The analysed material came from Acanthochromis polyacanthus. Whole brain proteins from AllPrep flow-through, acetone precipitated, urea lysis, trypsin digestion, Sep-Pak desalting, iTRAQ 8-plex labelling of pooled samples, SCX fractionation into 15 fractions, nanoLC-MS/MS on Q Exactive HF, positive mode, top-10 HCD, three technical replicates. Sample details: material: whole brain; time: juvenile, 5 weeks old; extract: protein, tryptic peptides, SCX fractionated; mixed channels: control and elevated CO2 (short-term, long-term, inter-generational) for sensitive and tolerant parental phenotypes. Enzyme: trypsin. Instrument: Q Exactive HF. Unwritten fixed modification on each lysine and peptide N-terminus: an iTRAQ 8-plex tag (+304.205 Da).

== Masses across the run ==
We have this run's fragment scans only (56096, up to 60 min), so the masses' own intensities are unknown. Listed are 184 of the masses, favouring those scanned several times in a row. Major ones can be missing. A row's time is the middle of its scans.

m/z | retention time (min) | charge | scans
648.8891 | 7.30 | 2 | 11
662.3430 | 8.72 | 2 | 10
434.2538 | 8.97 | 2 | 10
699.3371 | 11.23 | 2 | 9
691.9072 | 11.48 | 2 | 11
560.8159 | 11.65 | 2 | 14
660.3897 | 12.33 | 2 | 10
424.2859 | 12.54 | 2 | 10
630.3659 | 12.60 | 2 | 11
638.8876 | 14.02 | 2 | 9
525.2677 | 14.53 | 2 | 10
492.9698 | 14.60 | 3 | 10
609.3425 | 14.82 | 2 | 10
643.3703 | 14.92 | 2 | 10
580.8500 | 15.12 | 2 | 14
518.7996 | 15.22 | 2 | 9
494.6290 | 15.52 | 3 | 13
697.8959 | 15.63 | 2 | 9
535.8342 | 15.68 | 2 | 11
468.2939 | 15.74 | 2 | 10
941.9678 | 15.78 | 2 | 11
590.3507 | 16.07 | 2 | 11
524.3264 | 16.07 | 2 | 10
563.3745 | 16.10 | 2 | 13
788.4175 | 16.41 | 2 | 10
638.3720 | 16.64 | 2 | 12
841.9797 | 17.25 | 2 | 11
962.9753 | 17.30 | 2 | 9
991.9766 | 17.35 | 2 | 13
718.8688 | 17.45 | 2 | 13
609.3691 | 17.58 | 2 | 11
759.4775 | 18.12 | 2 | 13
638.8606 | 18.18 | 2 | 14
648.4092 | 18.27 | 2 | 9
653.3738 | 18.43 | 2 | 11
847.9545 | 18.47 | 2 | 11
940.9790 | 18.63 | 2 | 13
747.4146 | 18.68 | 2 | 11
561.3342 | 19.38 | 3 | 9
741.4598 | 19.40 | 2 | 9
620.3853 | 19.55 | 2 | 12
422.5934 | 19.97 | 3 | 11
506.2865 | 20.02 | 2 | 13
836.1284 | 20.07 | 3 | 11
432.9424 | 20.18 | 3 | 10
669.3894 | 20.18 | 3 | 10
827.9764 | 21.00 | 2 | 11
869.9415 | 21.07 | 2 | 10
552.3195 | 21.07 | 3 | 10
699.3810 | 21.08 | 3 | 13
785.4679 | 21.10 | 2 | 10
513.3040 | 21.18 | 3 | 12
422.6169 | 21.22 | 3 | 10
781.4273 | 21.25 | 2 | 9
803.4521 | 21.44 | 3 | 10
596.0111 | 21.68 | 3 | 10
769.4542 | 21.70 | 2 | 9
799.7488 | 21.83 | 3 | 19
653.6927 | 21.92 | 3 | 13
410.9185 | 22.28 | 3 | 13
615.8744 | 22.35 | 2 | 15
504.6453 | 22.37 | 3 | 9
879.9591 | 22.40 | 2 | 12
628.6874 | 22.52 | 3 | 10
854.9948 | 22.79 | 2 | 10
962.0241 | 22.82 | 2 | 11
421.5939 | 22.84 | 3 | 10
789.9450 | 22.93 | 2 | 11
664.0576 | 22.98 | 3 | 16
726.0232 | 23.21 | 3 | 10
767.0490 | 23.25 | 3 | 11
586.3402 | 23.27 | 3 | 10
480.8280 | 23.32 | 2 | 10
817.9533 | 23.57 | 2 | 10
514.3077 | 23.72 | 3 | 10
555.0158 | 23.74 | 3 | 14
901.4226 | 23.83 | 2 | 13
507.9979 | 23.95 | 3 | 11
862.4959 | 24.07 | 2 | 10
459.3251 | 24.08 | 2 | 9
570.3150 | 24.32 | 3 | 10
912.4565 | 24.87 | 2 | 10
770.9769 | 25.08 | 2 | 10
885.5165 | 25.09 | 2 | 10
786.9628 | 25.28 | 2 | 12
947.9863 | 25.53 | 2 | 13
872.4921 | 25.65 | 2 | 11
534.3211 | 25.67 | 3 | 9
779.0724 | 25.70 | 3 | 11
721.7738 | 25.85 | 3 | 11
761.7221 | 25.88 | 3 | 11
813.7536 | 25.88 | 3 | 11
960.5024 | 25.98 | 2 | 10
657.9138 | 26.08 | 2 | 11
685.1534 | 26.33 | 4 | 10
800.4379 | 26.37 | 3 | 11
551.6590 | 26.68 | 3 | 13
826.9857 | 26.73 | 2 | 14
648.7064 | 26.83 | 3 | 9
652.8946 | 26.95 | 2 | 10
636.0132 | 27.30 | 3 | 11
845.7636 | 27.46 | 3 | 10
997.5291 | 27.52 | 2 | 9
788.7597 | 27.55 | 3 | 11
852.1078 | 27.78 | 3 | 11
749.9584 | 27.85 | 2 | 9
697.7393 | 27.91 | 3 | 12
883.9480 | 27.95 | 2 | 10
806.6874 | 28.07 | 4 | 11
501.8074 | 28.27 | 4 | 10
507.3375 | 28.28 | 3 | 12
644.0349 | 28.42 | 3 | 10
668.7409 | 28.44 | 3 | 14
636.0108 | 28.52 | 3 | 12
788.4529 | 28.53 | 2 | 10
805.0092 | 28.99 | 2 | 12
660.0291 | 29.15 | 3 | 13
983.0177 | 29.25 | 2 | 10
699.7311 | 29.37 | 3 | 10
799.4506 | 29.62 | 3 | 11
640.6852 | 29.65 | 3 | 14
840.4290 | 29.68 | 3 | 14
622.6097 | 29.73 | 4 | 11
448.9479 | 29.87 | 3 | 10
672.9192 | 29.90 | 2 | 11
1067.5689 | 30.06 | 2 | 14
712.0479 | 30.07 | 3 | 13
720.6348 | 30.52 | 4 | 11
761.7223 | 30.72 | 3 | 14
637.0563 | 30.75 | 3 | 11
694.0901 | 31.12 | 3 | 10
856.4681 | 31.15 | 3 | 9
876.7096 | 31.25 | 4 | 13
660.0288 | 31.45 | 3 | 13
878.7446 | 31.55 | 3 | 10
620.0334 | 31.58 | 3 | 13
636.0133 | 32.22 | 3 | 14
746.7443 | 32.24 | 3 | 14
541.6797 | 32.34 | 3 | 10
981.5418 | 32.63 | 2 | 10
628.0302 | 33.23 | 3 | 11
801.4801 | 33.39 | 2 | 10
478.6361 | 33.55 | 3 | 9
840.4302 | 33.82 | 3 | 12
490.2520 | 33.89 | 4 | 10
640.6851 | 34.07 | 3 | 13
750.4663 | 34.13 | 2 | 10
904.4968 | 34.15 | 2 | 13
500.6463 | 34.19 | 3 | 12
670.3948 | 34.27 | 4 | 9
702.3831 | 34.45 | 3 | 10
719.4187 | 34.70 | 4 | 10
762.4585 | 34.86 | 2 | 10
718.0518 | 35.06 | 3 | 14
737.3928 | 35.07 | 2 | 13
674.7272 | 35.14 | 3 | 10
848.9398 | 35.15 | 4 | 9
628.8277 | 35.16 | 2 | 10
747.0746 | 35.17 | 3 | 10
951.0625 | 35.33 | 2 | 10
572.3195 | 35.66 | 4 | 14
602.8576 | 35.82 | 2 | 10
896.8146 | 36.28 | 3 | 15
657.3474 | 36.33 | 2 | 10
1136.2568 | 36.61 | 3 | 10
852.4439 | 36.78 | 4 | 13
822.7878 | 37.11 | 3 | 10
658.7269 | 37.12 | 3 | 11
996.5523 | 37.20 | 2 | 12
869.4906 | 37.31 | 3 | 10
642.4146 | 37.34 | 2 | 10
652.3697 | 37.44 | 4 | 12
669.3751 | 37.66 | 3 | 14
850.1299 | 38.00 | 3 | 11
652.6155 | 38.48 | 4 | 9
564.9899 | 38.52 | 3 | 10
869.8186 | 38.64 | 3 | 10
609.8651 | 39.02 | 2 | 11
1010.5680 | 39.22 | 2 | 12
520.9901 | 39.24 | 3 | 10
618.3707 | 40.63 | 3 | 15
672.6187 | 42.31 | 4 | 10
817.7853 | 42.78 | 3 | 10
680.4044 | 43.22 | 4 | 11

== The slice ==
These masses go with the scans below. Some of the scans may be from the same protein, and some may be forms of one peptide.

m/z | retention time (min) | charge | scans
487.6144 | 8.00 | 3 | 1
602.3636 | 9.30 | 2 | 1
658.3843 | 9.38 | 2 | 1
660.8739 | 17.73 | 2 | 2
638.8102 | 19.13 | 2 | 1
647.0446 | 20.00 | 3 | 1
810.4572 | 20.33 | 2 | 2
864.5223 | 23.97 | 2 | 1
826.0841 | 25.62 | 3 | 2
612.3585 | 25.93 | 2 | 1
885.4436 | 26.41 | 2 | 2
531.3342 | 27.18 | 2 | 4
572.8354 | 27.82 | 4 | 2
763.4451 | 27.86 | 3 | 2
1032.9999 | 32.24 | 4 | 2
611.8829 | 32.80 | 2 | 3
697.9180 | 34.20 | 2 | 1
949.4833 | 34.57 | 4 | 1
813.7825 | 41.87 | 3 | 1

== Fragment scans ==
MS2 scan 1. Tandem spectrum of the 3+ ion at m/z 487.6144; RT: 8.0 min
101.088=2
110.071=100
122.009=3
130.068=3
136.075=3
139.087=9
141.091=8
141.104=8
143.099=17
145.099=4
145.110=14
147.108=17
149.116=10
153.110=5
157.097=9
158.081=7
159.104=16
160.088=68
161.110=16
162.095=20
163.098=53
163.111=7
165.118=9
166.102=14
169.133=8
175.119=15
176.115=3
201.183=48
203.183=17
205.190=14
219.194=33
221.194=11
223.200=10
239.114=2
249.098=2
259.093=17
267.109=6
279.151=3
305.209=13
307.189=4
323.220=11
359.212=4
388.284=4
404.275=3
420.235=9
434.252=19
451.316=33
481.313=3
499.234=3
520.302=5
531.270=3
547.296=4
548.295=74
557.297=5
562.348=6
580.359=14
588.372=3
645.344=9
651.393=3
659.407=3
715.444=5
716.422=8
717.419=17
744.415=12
Likeliest peptide: ENPVHEK (very strong, 99%)
Peaks accounted for: 451.316 y1 | 580.359 y2 | 717.419 y3 | 359.212 y3 2+ | 434.252 b1 | 548.295 b2 | 645.344 b3 | 744.415 b4 | 562.348 y2-H2O | 531.270 b2-NH3 | 520.302 a2 | 716.422 a4 | 110.071 imm H | 305.209 cleaved tag

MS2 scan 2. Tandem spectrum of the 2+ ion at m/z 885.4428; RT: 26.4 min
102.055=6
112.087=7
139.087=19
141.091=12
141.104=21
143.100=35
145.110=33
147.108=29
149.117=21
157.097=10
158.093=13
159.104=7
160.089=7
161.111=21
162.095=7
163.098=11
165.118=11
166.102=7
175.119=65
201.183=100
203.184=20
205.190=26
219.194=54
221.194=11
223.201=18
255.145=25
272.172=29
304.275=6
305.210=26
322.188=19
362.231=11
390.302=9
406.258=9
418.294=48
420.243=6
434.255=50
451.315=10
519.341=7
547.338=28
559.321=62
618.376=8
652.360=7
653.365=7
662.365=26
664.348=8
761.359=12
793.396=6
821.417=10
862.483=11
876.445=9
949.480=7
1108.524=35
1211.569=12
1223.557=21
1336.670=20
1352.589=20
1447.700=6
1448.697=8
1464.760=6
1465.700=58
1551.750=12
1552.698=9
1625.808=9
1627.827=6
Likeliest peptide: LEDGTEFDSSIPR (very strong, 99%)
Peaks accounted for: 175.119 y1 | 272.172 y2 | 559.321 y5 | 821.417 y7 | 1108.524 y10 | 1223.557 y11 | 1352.589 y12 | 418.294 b1 | 547.338 b2 | 662.365 b3 | 949.480 b6 | 1211.569 b8 | 158.093 y1-NH3 | 255.145 y2-NH3 | 390.302 a1 | 519.341 a2 | 876.445 precursor-H2O 2+ | 102.055 imm E | 112.087 imm R-NH3 | 305.210 cleaved tag

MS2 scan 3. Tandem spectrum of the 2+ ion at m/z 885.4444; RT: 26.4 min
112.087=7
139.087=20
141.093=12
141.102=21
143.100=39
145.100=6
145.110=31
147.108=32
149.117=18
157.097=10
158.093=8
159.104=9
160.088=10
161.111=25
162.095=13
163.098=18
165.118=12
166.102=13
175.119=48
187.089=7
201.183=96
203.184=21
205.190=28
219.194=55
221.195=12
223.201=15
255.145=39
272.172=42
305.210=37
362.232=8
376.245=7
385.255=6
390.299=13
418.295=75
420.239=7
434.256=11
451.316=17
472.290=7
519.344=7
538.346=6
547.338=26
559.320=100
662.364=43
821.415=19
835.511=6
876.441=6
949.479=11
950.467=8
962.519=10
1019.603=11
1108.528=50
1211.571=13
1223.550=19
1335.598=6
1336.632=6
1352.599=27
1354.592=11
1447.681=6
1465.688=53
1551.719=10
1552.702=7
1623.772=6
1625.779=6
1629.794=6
The same precursor as scan 2 and at about the same time. Shared peaks include scan 2's b8, y1, y2, y5, y7, y10, y11 and y12.
Likeliest peptide: LEDGTEFDSSIPR (very strong, 99%)
Peaks accounted for: 175.119 y1 | 272.172 y2 | 385.255 y3 | 472.290 y4 | 559.320 y5 | 821.415 y7 | 950.467 y8 | 1108.528 y10 | 1223.550 y11 | 1352.599 y12 | 418.295 b1 | 547.338 b2 | 662.364 b3 | 949.479 b6 | 1211.571 b8 | 158.093 y1-NH3 | 255.145 y2-NH3 | 390.299 a1 | 519.344 a2 | 876.441 precursor-H2O 2+ | 112.087 imm R-NH3 | 305.210 cleaved tag

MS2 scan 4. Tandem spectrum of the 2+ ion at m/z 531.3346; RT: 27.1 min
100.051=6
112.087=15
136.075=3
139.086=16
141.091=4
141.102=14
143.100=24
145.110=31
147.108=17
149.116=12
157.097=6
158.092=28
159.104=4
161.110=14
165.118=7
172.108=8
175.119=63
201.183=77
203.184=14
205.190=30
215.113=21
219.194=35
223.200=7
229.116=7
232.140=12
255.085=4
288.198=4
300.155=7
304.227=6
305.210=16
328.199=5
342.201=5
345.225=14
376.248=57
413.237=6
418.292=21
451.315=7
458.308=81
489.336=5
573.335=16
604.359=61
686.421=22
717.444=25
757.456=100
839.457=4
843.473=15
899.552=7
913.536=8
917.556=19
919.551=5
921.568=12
Likeliest peptide: ALDLLGR (moderate, 70%); else AIDLIGR (very weak, 30%)
Leucine and isoleucine cannot be told apart here.
Fragments explained for the leading candidate: 175.119 y1 | 232.140 y2 | 345.225 y3 | 458.308 y4 | 573.335 y5 | 686.421 y6 | 376.248 b1 | 489.336 b2 | 604.359 b3 | 717.444 b4 | 158.092 y1-NH3 | 215.113 y2-NH3 | 328.199 y3-NH3 | 229.116 int LD | 342.201 int LDL | 112.087 imm R-NH3 | 305.210 cleaved tag

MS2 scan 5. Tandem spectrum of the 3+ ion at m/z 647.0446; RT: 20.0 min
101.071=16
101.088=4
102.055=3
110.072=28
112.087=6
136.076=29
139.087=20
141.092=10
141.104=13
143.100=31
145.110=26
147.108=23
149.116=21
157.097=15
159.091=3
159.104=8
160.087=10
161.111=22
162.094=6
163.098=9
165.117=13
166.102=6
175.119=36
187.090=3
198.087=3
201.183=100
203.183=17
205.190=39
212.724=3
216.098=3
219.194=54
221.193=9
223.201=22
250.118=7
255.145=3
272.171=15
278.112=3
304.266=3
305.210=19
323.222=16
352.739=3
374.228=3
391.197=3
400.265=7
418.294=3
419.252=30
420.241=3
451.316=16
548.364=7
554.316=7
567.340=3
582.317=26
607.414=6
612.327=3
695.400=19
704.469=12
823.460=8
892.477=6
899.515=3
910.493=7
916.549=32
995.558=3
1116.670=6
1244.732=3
Likeliest peptide: NYLQSLPDKPR (very strong, 99%)
Peaks accounted for: 175.119 y1 | 272.171 y2 | 704.469 y3 | 352.739 y3 2+ | 916.549 y5 | 1116.670 y7 | 1244.732 y8 | 419.252 b1 | 582.317 b2 | 695.400 b3 | 823.460 b4 | 910.493 b5 | 255.145 y2-NH3 | 899.515 y5-NH3 | 892.477 b5-H2O | 101.071 imm Q | 112.087 imm R-NH3 | 136.076 imm Y | 305.210 cleaved tag

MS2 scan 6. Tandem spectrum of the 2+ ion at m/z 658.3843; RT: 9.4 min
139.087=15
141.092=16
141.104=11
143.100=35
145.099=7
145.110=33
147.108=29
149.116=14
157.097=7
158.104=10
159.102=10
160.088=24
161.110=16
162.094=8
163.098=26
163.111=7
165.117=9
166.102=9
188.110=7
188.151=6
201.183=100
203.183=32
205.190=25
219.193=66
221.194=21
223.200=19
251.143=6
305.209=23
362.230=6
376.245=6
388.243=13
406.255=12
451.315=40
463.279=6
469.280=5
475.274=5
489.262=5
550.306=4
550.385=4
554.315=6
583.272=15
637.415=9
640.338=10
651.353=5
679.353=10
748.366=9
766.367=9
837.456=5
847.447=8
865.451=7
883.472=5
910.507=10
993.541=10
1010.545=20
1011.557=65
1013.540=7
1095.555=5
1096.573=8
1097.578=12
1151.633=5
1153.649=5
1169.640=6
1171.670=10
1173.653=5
Likeliest peptide: TGSESVK (strong, 90%)
Peaks accounted for: 451.315 y1 | 550.385 y2 | 637.415 y3 | 910.507 y6 | 406.255 b1 | 463.279 b2 | 550.306 b3 | 679.353 b4 | 865.451 b6 | 748.366 b5-H2O | 847.447 b6-H2O | 651.353 a4 | 837.456 a6 | 305.209 cleaved tag

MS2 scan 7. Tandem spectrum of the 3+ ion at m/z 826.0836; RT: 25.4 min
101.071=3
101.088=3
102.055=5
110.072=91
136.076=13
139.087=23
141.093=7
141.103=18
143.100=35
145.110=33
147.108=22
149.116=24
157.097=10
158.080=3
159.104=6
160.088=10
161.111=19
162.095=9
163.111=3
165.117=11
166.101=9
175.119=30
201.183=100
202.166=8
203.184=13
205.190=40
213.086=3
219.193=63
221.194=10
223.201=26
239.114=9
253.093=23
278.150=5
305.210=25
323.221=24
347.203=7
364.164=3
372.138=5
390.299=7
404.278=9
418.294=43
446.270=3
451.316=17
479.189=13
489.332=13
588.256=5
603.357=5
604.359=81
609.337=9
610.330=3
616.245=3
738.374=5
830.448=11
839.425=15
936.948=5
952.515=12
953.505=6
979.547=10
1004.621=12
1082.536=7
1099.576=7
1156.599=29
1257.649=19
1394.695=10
Likeliest peptide: IADPEHDHTGFLTEYVATR (very strong, 99%)
Peaks accounted for: 175.119 y1 | 347.203 y3 | 446.270 y4 | 609.337 y5 | 738.374 y6 | 839.425 y7 | 952.515 y8 | 1099.576 y9 | 1156.599 y10 | 1257.649 y11 | 1394.695 y12 | 936.948 y16 2+ | 418.294 b1 | 489.332 b2 | 604.359 b3 | 830.448 b5 | 1082.536 b7 | 390.299 a1 | 479.189 int DPEH | 616.245 int PEHDH | 102.055 imm E | 110.072 imm H | 136.076 imm Y | 305.210 cleaved tag

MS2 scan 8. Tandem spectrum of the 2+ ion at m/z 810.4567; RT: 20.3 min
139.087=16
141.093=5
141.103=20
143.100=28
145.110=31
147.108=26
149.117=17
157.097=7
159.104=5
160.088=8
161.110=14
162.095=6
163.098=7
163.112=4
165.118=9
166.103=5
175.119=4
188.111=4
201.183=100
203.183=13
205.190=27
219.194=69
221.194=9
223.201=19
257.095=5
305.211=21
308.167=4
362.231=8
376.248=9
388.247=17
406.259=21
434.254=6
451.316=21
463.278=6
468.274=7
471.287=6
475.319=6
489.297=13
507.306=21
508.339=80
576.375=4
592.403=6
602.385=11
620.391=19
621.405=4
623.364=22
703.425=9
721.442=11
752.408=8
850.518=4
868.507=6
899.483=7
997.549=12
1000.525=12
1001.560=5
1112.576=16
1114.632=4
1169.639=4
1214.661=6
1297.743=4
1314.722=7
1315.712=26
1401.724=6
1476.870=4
Likeliest peptide: no reliable match

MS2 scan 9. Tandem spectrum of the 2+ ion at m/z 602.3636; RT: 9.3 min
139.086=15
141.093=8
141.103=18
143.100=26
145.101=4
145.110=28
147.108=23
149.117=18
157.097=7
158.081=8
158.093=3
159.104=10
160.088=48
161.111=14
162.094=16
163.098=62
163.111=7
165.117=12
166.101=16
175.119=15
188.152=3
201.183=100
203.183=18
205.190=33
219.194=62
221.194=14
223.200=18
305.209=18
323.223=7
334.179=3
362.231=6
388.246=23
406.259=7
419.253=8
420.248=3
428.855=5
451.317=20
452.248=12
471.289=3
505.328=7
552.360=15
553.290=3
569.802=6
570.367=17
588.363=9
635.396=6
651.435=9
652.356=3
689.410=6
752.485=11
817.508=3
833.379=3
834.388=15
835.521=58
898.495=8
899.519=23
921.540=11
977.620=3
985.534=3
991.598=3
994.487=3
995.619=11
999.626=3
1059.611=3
Likeliest peptide: no confident match

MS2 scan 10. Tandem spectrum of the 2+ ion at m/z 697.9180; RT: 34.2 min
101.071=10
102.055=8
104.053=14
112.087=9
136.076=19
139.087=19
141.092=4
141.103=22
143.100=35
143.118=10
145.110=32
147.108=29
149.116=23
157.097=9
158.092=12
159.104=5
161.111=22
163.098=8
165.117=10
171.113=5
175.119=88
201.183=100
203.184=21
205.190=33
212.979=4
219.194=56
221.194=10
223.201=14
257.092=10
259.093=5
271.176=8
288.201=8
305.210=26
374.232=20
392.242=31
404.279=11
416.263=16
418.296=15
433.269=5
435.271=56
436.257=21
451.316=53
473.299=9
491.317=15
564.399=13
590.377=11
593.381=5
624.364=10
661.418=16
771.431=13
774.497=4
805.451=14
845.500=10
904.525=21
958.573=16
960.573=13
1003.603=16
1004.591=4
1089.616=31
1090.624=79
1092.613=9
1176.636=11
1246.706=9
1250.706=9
Likeliest peptide: SVVAIADFIR (very strong, 99%)
Peaks accounted for: 175.119 y1 | 288.201 y2 | 435.271 y3 | 805.451 y7 | 904.525 y8 | 1003.603 y9 | 392.242 b1 | 491.317 b2 | 590.377 b3 | 661.418 b4 | 774.497 b5 | 960.573 b7 | 158.092 y1-NH3 | 271.176 y2-NH3 | 473.299 b2-H2O | 1089.616 b8-H2O | 112.087 imm R-NH3 | 305.210 cleaved tag

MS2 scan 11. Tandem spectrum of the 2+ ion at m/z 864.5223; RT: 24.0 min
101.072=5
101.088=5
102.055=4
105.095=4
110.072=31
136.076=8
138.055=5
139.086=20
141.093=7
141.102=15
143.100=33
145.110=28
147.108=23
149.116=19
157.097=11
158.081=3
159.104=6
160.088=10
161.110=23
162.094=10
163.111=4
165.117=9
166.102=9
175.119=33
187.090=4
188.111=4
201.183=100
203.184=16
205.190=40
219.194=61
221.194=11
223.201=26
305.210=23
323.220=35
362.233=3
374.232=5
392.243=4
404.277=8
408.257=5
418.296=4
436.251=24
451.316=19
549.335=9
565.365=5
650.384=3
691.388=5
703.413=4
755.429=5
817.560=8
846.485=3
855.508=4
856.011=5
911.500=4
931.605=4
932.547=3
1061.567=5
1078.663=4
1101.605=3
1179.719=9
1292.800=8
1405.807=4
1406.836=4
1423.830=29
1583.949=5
Likeliest peptide: MLTFNPIKR (strong, 90%)
Peaks accounted for: 175.119 y1 | 817.560 y4 | 931.605 y5 | 1078.663 y6 | 1179.719 y7 | 1292.800 y8 | 436.251 b1 | 549.335 b2 | 650.384 b3 | 911.500 b5 | 408.257 a1 | 855.508 precursor-H2O 2+ | 856.011 precursor-NH3 2+

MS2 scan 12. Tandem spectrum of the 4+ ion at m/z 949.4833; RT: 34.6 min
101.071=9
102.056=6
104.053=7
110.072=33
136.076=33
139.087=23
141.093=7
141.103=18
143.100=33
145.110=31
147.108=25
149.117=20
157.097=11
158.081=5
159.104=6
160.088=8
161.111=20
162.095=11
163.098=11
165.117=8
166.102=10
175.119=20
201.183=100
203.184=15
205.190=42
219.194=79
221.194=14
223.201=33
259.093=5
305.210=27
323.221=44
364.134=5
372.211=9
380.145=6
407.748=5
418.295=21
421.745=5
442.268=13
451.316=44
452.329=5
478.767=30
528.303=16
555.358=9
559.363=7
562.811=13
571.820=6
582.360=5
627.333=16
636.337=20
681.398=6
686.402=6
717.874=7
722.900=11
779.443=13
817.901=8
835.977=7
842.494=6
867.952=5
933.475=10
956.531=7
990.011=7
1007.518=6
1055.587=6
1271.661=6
Likeliest peptide: HIMGVNVSEYMSYLMEEDEDAYKK with an M+1 precursor (very strong, 99%)
Peaks accounted for: 451.316 y1 | 559.363 y4 2+ | 681.398 y6 2+ | 867.952 y9 2+ | 933.475 y10 2+ | 990.011 y11 2+ | 442.268 b1 | 555.358 b2 | 686.402 b3 | 372.211 b4 2+ | 842.494 b5 | 421.745 b5 2+ | 956.531 b6 | 478.767 b6 2+ | 1055.587 b7 | 528.303 b7 2+ | 571.820 b8 2+ | 1271.661 b9 | 636.337 b9 2+ | 717.874 b10 2+ | 562.811 b8-H2O 2+ | 627.333 b9-H2O 2+ | 817.901 b12-H2O 2+ | 380.145 int SEY | 102.056 imm E | 104.053 imm M | 110.072 imm H | 136.076 imm Y | 305.210 cleaved tag

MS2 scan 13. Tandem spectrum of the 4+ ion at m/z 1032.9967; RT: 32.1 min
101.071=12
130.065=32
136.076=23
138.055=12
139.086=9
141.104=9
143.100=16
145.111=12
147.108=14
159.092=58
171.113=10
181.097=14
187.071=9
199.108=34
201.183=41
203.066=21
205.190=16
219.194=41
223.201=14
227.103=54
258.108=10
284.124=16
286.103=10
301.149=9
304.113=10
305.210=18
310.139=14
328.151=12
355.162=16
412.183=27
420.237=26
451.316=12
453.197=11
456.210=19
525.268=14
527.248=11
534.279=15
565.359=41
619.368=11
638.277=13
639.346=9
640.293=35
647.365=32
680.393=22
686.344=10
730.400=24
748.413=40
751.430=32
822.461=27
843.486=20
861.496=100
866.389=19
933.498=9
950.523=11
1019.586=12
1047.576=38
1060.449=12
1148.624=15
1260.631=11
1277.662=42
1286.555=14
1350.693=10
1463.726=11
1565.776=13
Likeliest peptide: no reliable match

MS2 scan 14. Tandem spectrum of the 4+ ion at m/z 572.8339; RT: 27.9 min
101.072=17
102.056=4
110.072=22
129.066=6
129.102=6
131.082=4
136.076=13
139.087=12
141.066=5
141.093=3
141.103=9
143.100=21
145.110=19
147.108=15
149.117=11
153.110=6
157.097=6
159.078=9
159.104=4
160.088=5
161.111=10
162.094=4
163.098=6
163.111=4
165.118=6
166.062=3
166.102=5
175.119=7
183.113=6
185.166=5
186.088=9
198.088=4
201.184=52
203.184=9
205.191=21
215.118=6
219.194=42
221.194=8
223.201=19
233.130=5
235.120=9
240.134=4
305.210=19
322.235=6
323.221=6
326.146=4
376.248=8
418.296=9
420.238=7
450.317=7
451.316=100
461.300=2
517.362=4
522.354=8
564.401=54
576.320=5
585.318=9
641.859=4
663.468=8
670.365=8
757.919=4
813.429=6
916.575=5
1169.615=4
Likeliest peptide: DRPFTFTLGTGQVIK (very strong, 99%)
Peaks accounted for: 451.316 y1 | 564.401 y2 | 663.468 y3 | 420.238 b1 | 1169.615 b7 | 585.318 b7 2+ | 641.859 b8 2+ | 670.365 b9 2+ | 813.429 b12 2+ | 101.072 imm Q | 305.210 cleaved tag

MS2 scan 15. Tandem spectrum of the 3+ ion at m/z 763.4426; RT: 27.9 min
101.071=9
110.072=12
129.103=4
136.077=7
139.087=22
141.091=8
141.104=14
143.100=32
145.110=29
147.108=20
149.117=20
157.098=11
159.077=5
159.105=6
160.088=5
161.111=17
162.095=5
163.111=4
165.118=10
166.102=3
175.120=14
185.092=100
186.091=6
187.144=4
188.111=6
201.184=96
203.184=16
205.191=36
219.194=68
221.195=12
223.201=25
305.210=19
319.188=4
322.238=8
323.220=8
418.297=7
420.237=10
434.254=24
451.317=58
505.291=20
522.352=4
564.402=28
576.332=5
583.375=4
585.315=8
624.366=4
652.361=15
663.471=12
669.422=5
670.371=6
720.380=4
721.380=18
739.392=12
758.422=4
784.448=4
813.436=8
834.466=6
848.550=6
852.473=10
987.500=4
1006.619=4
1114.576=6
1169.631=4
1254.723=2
Same neutral mass as scan 14, in a different charge state and at about the same time. The peaks in common include that scan's b1, b7, b7 2+, b9 2+, b12 2+, y1, y2 and y3.
Likeliest peptide: DRPFTFTLGTGQVIK (very strong, 99%)
Peaks accounted for: 451.317 y1 | 564.402 y2 | 663.471 y3 | 848.550 y5 | 1006.619 y7 | 420.237 b1 | 576.332 b2 | 1169.631 b7 | 585.315 b7 2+ | 670.371 b9 2+ | 813.436 b12 2+ | 101.071 imm Q | 305.210 cleaved tag

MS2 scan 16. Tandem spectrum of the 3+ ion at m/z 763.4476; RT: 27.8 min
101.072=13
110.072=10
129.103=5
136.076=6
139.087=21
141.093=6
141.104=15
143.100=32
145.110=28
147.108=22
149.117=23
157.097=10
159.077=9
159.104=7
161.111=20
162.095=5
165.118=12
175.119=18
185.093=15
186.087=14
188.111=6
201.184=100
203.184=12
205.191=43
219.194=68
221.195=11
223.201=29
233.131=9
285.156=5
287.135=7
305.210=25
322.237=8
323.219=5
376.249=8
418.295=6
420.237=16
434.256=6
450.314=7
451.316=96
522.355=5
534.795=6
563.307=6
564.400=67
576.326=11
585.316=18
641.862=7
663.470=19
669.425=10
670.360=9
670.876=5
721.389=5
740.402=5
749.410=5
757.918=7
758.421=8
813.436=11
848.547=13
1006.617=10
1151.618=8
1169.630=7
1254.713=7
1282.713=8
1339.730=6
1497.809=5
The same neutral mass as scan 14, at another charge and at about the same time. Recurring here: scan 14's b7, b7 2+, b8 2+, b9 2+, b12 2+, y1, y2 and y3.
Likeliest peptide: DRPFTFTLGTGQVIK (very strong, 99%)
Peaks accounted for: 451.316 y1 | 564.400 y2 | 663.470 y3 | 848.547 y5 | 1006.617 y7 | 420.237 b1 | 534.795 b6 2+ | 1169.630 b7 | 585.316 b7 2+ | 1282.713 b8 | 641.862 b8 2+ | 1339.730 b9 | 670.360 b9 2+ | 1497.809 b11 | 749.410 b11 2+ | 813.436 b12 2+ | 1151.618 b7-H2O | 740.402 b11-H2O 2+ | 1254.713 a8 | 285.156 int GQV | 287.135 int TGQ | 101.072 imm Q | 305.210 cleaved tag

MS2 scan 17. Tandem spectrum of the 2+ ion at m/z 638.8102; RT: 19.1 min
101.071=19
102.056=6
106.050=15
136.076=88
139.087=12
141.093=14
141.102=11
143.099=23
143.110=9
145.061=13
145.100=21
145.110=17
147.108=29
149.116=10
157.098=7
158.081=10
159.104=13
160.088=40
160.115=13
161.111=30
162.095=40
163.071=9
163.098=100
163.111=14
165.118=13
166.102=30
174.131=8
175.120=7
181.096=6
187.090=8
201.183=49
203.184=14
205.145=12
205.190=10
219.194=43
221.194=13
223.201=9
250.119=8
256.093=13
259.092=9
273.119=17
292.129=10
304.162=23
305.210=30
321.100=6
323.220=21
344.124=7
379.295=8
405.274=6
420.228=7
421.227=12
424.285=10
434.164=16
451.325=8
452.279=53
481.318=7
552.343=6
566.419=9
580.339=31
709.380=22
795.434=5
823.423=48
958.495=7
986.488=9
Likeliest peptide: FQENYQGS (very strong, 99%)
Peaks accounted for: 106.050 y1 | 163.071 y2 | 452.279 b1 | 580.339 b2 | 709.380 b3 | 823.423 b4 | 986.488 b5 | 145.061 y2-H2O | 273.119 y3-H2O | 424.285 a1 | 552.343 a2 | 795.434 a4 | 958.495 a5 | 101.071 imm Q | 102.056 imm E | 136.076 imm Y | 305.210 cleaved tag

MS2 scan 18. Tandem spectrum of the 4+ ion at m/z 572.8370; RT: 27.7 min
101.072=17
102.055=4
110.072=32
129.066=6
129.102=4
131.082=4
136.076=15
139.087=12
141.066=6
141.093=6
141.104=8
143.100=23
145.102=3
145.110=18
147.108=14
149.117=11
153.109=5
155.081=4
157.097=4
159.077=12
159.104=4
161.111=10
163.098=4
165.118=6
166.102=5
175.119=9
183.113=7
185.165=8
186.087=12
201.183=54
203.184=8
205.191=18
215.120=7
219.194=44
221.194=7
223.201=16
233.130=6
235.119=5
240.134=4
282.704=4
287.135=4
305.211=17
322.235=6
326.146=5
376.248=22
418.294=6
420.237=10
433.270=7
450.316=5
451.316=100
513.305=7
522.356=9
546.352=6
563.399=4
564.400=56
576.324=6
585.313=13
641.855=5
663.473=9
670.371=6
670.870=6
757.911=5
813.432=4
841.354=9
Same neutral mass as scan 16, in a different charge state and at about the same time. The peaks in common include that scan's b1, b7 2+, b8 2+, b9 2+, b12 2+, y1, y2 and y3.
Likeliest peptide: DRPFTFTLGTGQVIK (very strong, 99%)
Peaks accounted for: 451.316 y1 | 564.400 y2 | 282.704 y2 2+ | 663.473 y3 | 420.237 b1 | 585.313 b7 2+ | 641.855 b8 2+ | 670.371 b9 2+ | 813.432 b12 2+ | 287.135 int TGQ | 101.072 imm Q | 305.211 cleaved tag | 670.870 b9 2+ iso1

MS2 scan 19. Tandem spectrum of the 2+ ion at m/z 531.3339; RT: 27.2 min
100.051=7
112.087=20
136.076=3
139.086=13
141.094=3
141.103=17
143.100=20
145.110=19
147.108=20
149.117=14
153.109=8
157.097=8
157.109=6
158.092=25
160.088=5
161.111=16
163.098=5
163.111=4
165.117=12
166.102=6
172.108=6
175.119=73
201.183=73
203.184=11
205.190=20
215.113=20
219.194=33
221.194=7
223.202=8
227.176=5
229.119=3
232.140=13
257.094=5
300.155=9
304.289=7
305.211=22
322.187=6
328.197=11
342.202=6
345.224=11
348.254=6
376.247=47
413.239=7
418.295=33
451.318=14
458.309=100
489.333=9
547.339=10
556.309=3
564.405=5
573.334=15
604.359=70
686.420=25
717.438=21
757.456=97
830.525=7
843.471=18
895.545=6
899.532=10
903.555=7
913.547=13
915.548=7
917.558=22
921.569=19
Likeliest peptide: ALDLLGR (moderate, 70%); else AIDLIGR (very weak, 30%)
Leucine and isoleucine cannot be told apart here.
Fragments explained for the leading candidate: 175.119 y1 | 232.140 y2 | 345.224 y3 | 458.309 y4 | 573.334 y5 | 686.420 y6 | 376.247 b1 | 489.333 b2 | 604.359 b3 | 717.438 b4 | 830.525 b5 | 157.109 y1-H2O | 158.092 y1-NH3 | 215.113 y2-NH3 | 328.197 y3-NH3 | 556.309 y5-NH3 | 348.254 a1 | 342.202 int LDL | 112.087 imm R-NH3 | 305.211 cleaved tag

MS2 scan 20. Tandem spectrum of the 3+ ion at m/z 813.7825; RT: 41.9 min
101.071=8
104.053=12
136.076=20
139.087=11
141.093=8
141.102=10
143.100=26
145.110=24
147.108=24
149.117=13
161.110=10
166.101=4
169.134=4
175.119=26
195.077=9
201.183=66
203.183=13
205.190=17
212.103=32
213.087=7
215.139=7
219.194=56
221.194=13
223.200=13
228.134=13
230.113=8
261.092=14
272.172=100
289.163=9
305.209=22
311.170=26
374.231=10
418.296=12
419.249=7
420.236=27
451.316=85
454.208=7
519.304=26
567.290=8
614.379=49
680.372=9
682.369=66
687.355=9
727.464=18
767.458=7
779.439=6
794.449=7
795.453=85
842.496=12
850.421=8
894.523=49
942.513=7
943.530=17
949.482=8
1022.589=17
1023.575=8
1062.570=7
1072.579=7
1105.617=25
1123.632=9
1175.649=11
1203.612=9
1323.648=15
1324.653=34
Likeliest peptide: DVYIVQTLMETDLYK (very strong, 99%)
Peaks accounted for: 451.316 y1 | 614.379 y2 | 727.464 y3 | 842.496 y4 | 943.530 y5 | 1072.579 y6 | 1203.612 y7 | 420.236 b1 | 519.304 b2 | 682.369 b3 | 795.453 b4 | 894.523 b5 | 1022.589 b6 | 1123.632 b7 | 1105.617 b7-H2O | 767.458 a4 | 212.103 int QT-H2O | 215.139 int TL | 228.134 int VQ | 230.113 int QT | 261.092 int ME | 101.071 imm Q | 104.053 imm M | 136.076 imm Y

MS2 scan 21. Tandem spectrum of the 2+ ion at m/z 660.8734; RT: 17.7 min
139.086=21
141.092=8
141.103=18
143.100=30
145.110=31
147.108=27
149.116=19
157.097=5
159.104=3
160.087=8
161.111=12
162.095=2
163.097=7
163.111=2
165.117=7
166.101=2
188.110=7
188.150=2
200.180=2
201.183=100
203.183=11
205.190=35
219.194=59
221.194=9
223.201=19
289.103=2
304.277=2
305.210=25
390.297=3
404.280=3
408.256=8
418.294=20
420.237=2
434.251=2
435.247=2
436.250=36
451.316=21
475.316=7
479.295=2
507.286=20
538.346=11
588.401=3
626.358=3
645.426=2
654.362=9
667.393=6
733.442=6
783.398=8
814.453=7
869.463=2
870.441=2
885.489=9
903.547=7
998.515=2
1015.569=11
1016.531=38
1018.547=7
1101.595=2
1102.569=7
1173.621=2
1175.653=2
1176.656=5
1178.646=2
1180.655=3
Likeliest peptide: unknown

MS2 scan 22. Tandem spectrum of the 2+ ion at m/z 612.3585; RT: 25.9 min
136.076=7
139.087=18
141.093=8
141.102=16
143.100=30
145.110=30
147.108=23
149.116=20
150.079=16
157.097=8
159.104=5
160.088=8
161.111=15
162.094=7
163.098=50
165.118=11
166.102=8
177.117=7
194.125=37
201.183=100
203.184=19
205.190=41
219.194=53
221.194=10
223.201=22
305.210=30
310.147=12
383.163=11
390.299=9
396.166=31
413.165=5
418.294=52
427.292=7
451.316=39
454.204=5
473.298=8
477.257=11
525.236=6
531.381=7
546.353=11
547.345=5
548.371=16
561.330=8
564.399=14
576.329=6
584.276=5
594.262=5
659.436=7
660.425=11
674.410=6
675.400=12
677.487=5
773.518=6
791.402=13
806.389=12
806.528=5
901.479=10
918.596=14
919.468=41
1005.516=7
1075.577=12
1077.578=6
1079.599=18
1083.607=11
Likeliest peptide: unknown

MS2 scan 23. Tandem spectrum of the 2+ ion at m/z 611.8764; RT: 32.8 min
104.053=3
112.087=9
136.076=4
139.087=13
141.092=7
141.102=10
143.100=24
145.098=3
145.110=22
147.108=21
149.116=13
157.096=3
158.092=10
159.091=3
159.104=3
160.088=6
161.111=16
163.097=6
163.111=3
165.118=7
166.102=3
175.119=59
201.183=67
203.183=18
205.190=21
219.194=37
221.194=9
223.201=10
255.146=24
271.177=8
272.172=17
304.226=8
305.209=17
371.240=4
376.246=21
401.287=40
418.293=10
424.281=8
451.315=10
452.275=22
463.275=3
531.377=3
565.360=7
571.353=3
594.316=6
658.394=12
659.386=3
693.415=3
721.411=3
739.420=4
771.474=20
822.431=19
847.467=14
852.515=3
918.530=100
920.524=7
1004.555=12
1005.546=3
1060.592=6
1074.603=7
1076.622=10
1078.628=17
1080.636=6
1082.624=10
Likeliest peptide: FLSSLVPR (very strong, 99%)
Peaks accounted for: 175.119 y1 | 272.172 y2 | 371.240 y3 | 571.353 y5 | 658.394 y6 | 771.474 y7 | 452.275 b1 | 565.360 b2 | 739.420 b4 | 852.515 b5 | 158.092 y1-NH3 | 255.146 y2-NH3 | 721.411 b4-H2O | 424.281 a1 | 112.087 imm R-NH3

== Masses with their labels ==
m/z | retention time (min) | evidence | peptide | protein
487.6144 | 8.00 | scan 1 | ENPVHEK | Large ribosomal subunit protein uL18 (A0A3Q1F9K1)
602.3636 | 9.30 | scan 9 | unknown | -
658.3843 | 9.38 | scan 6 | TGSESVK | Mitogen-activated protein kinase (A0A3Q1GLJ1)
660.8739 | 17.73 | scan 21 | unknown | -
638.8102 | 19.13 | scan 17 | FQENYQGS | Mitogen-activated protein kinase (A0A3Q1GLJ1)
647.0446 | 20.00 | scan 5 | NYLQSLPDKPR | Mitogen-activated protein kinase (A0A3Q1GLJ1)
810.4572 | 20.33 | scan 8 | unknown | -
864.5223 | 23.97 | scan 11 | MLTFNPIKR | Mitogen-activated protein kinase (A0A3Q1GLJ1)
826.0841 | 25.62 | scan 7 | IADPEHDHTGFLTEYVATR | Mitogen-activated protein kinase (A0A3Q1GLJ1)
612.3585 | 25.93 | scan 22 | unknown | -
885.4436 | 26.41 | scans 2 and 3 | LEDGTEFDSSIPR | peptidylprolyl isomerase (A0A3Q1FBZ1)
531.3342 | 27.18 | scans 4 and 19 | ALDLLGR (I or L uncertain) | Mitogen-activated protein kinase (A0A3Q1GLJ1)
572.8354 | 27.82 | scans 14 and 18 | DRPFTFTLGTGQVIK | peptidylprolyl isomerase (A0A3Q1FBZ1)
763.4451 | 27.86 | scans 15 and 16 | DRPFTFTLGTGQVIK | peptidylprolyl isomerase (A0A3Q1FBZ1)
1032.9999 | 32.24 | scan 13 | unknown | -
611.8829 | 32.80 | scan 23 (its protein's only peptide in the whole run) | FLSSLVPR | GTP-binding protein REM 2-like (A0A3Q1FQW0) (rests on one peptide)
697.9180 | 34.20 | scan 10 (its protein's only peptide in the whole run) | SVVAIADFIR | Endoplasmic reticulum protein 44 (A0A3Q1ETM7) (rests on one peptide)
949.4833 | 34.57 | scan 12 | HIMGVNVSEYMSYLMEEDEDAYKK with an M+1 precursor | Large ribosomal subunit protein uL18 (A0A3Q1F9K1)
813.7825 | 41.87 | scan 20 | DVYIVQTLMETDLYK | Mitogen-activated protein kinase (A0A3Q1GLJ1)

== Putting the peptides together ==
- Scans 1 and 12: 2 peptides of Large ribosomal subunit protein uL18 (A0A3Q1F9K1). These scans cover residues 186-209 and 237-243 of its 285 residues.
- Scans 2, 3, 14, 15, 16 and 18: 2 peptides of peptidylprolyl isomerase (A0A3Q1FBZ1). These scans cover residues 56-83 of its 110 residues.
- Scans 4, 5, 6, 7, 11, 17, 19 and 20: 7 peptides of Mitogen-activated protein kinase (A0A3Q1GLJ1). These scans cover residues 39-45, 130-144, 203-221, 292-302, 316-331 and 384-391 of its 391 residues.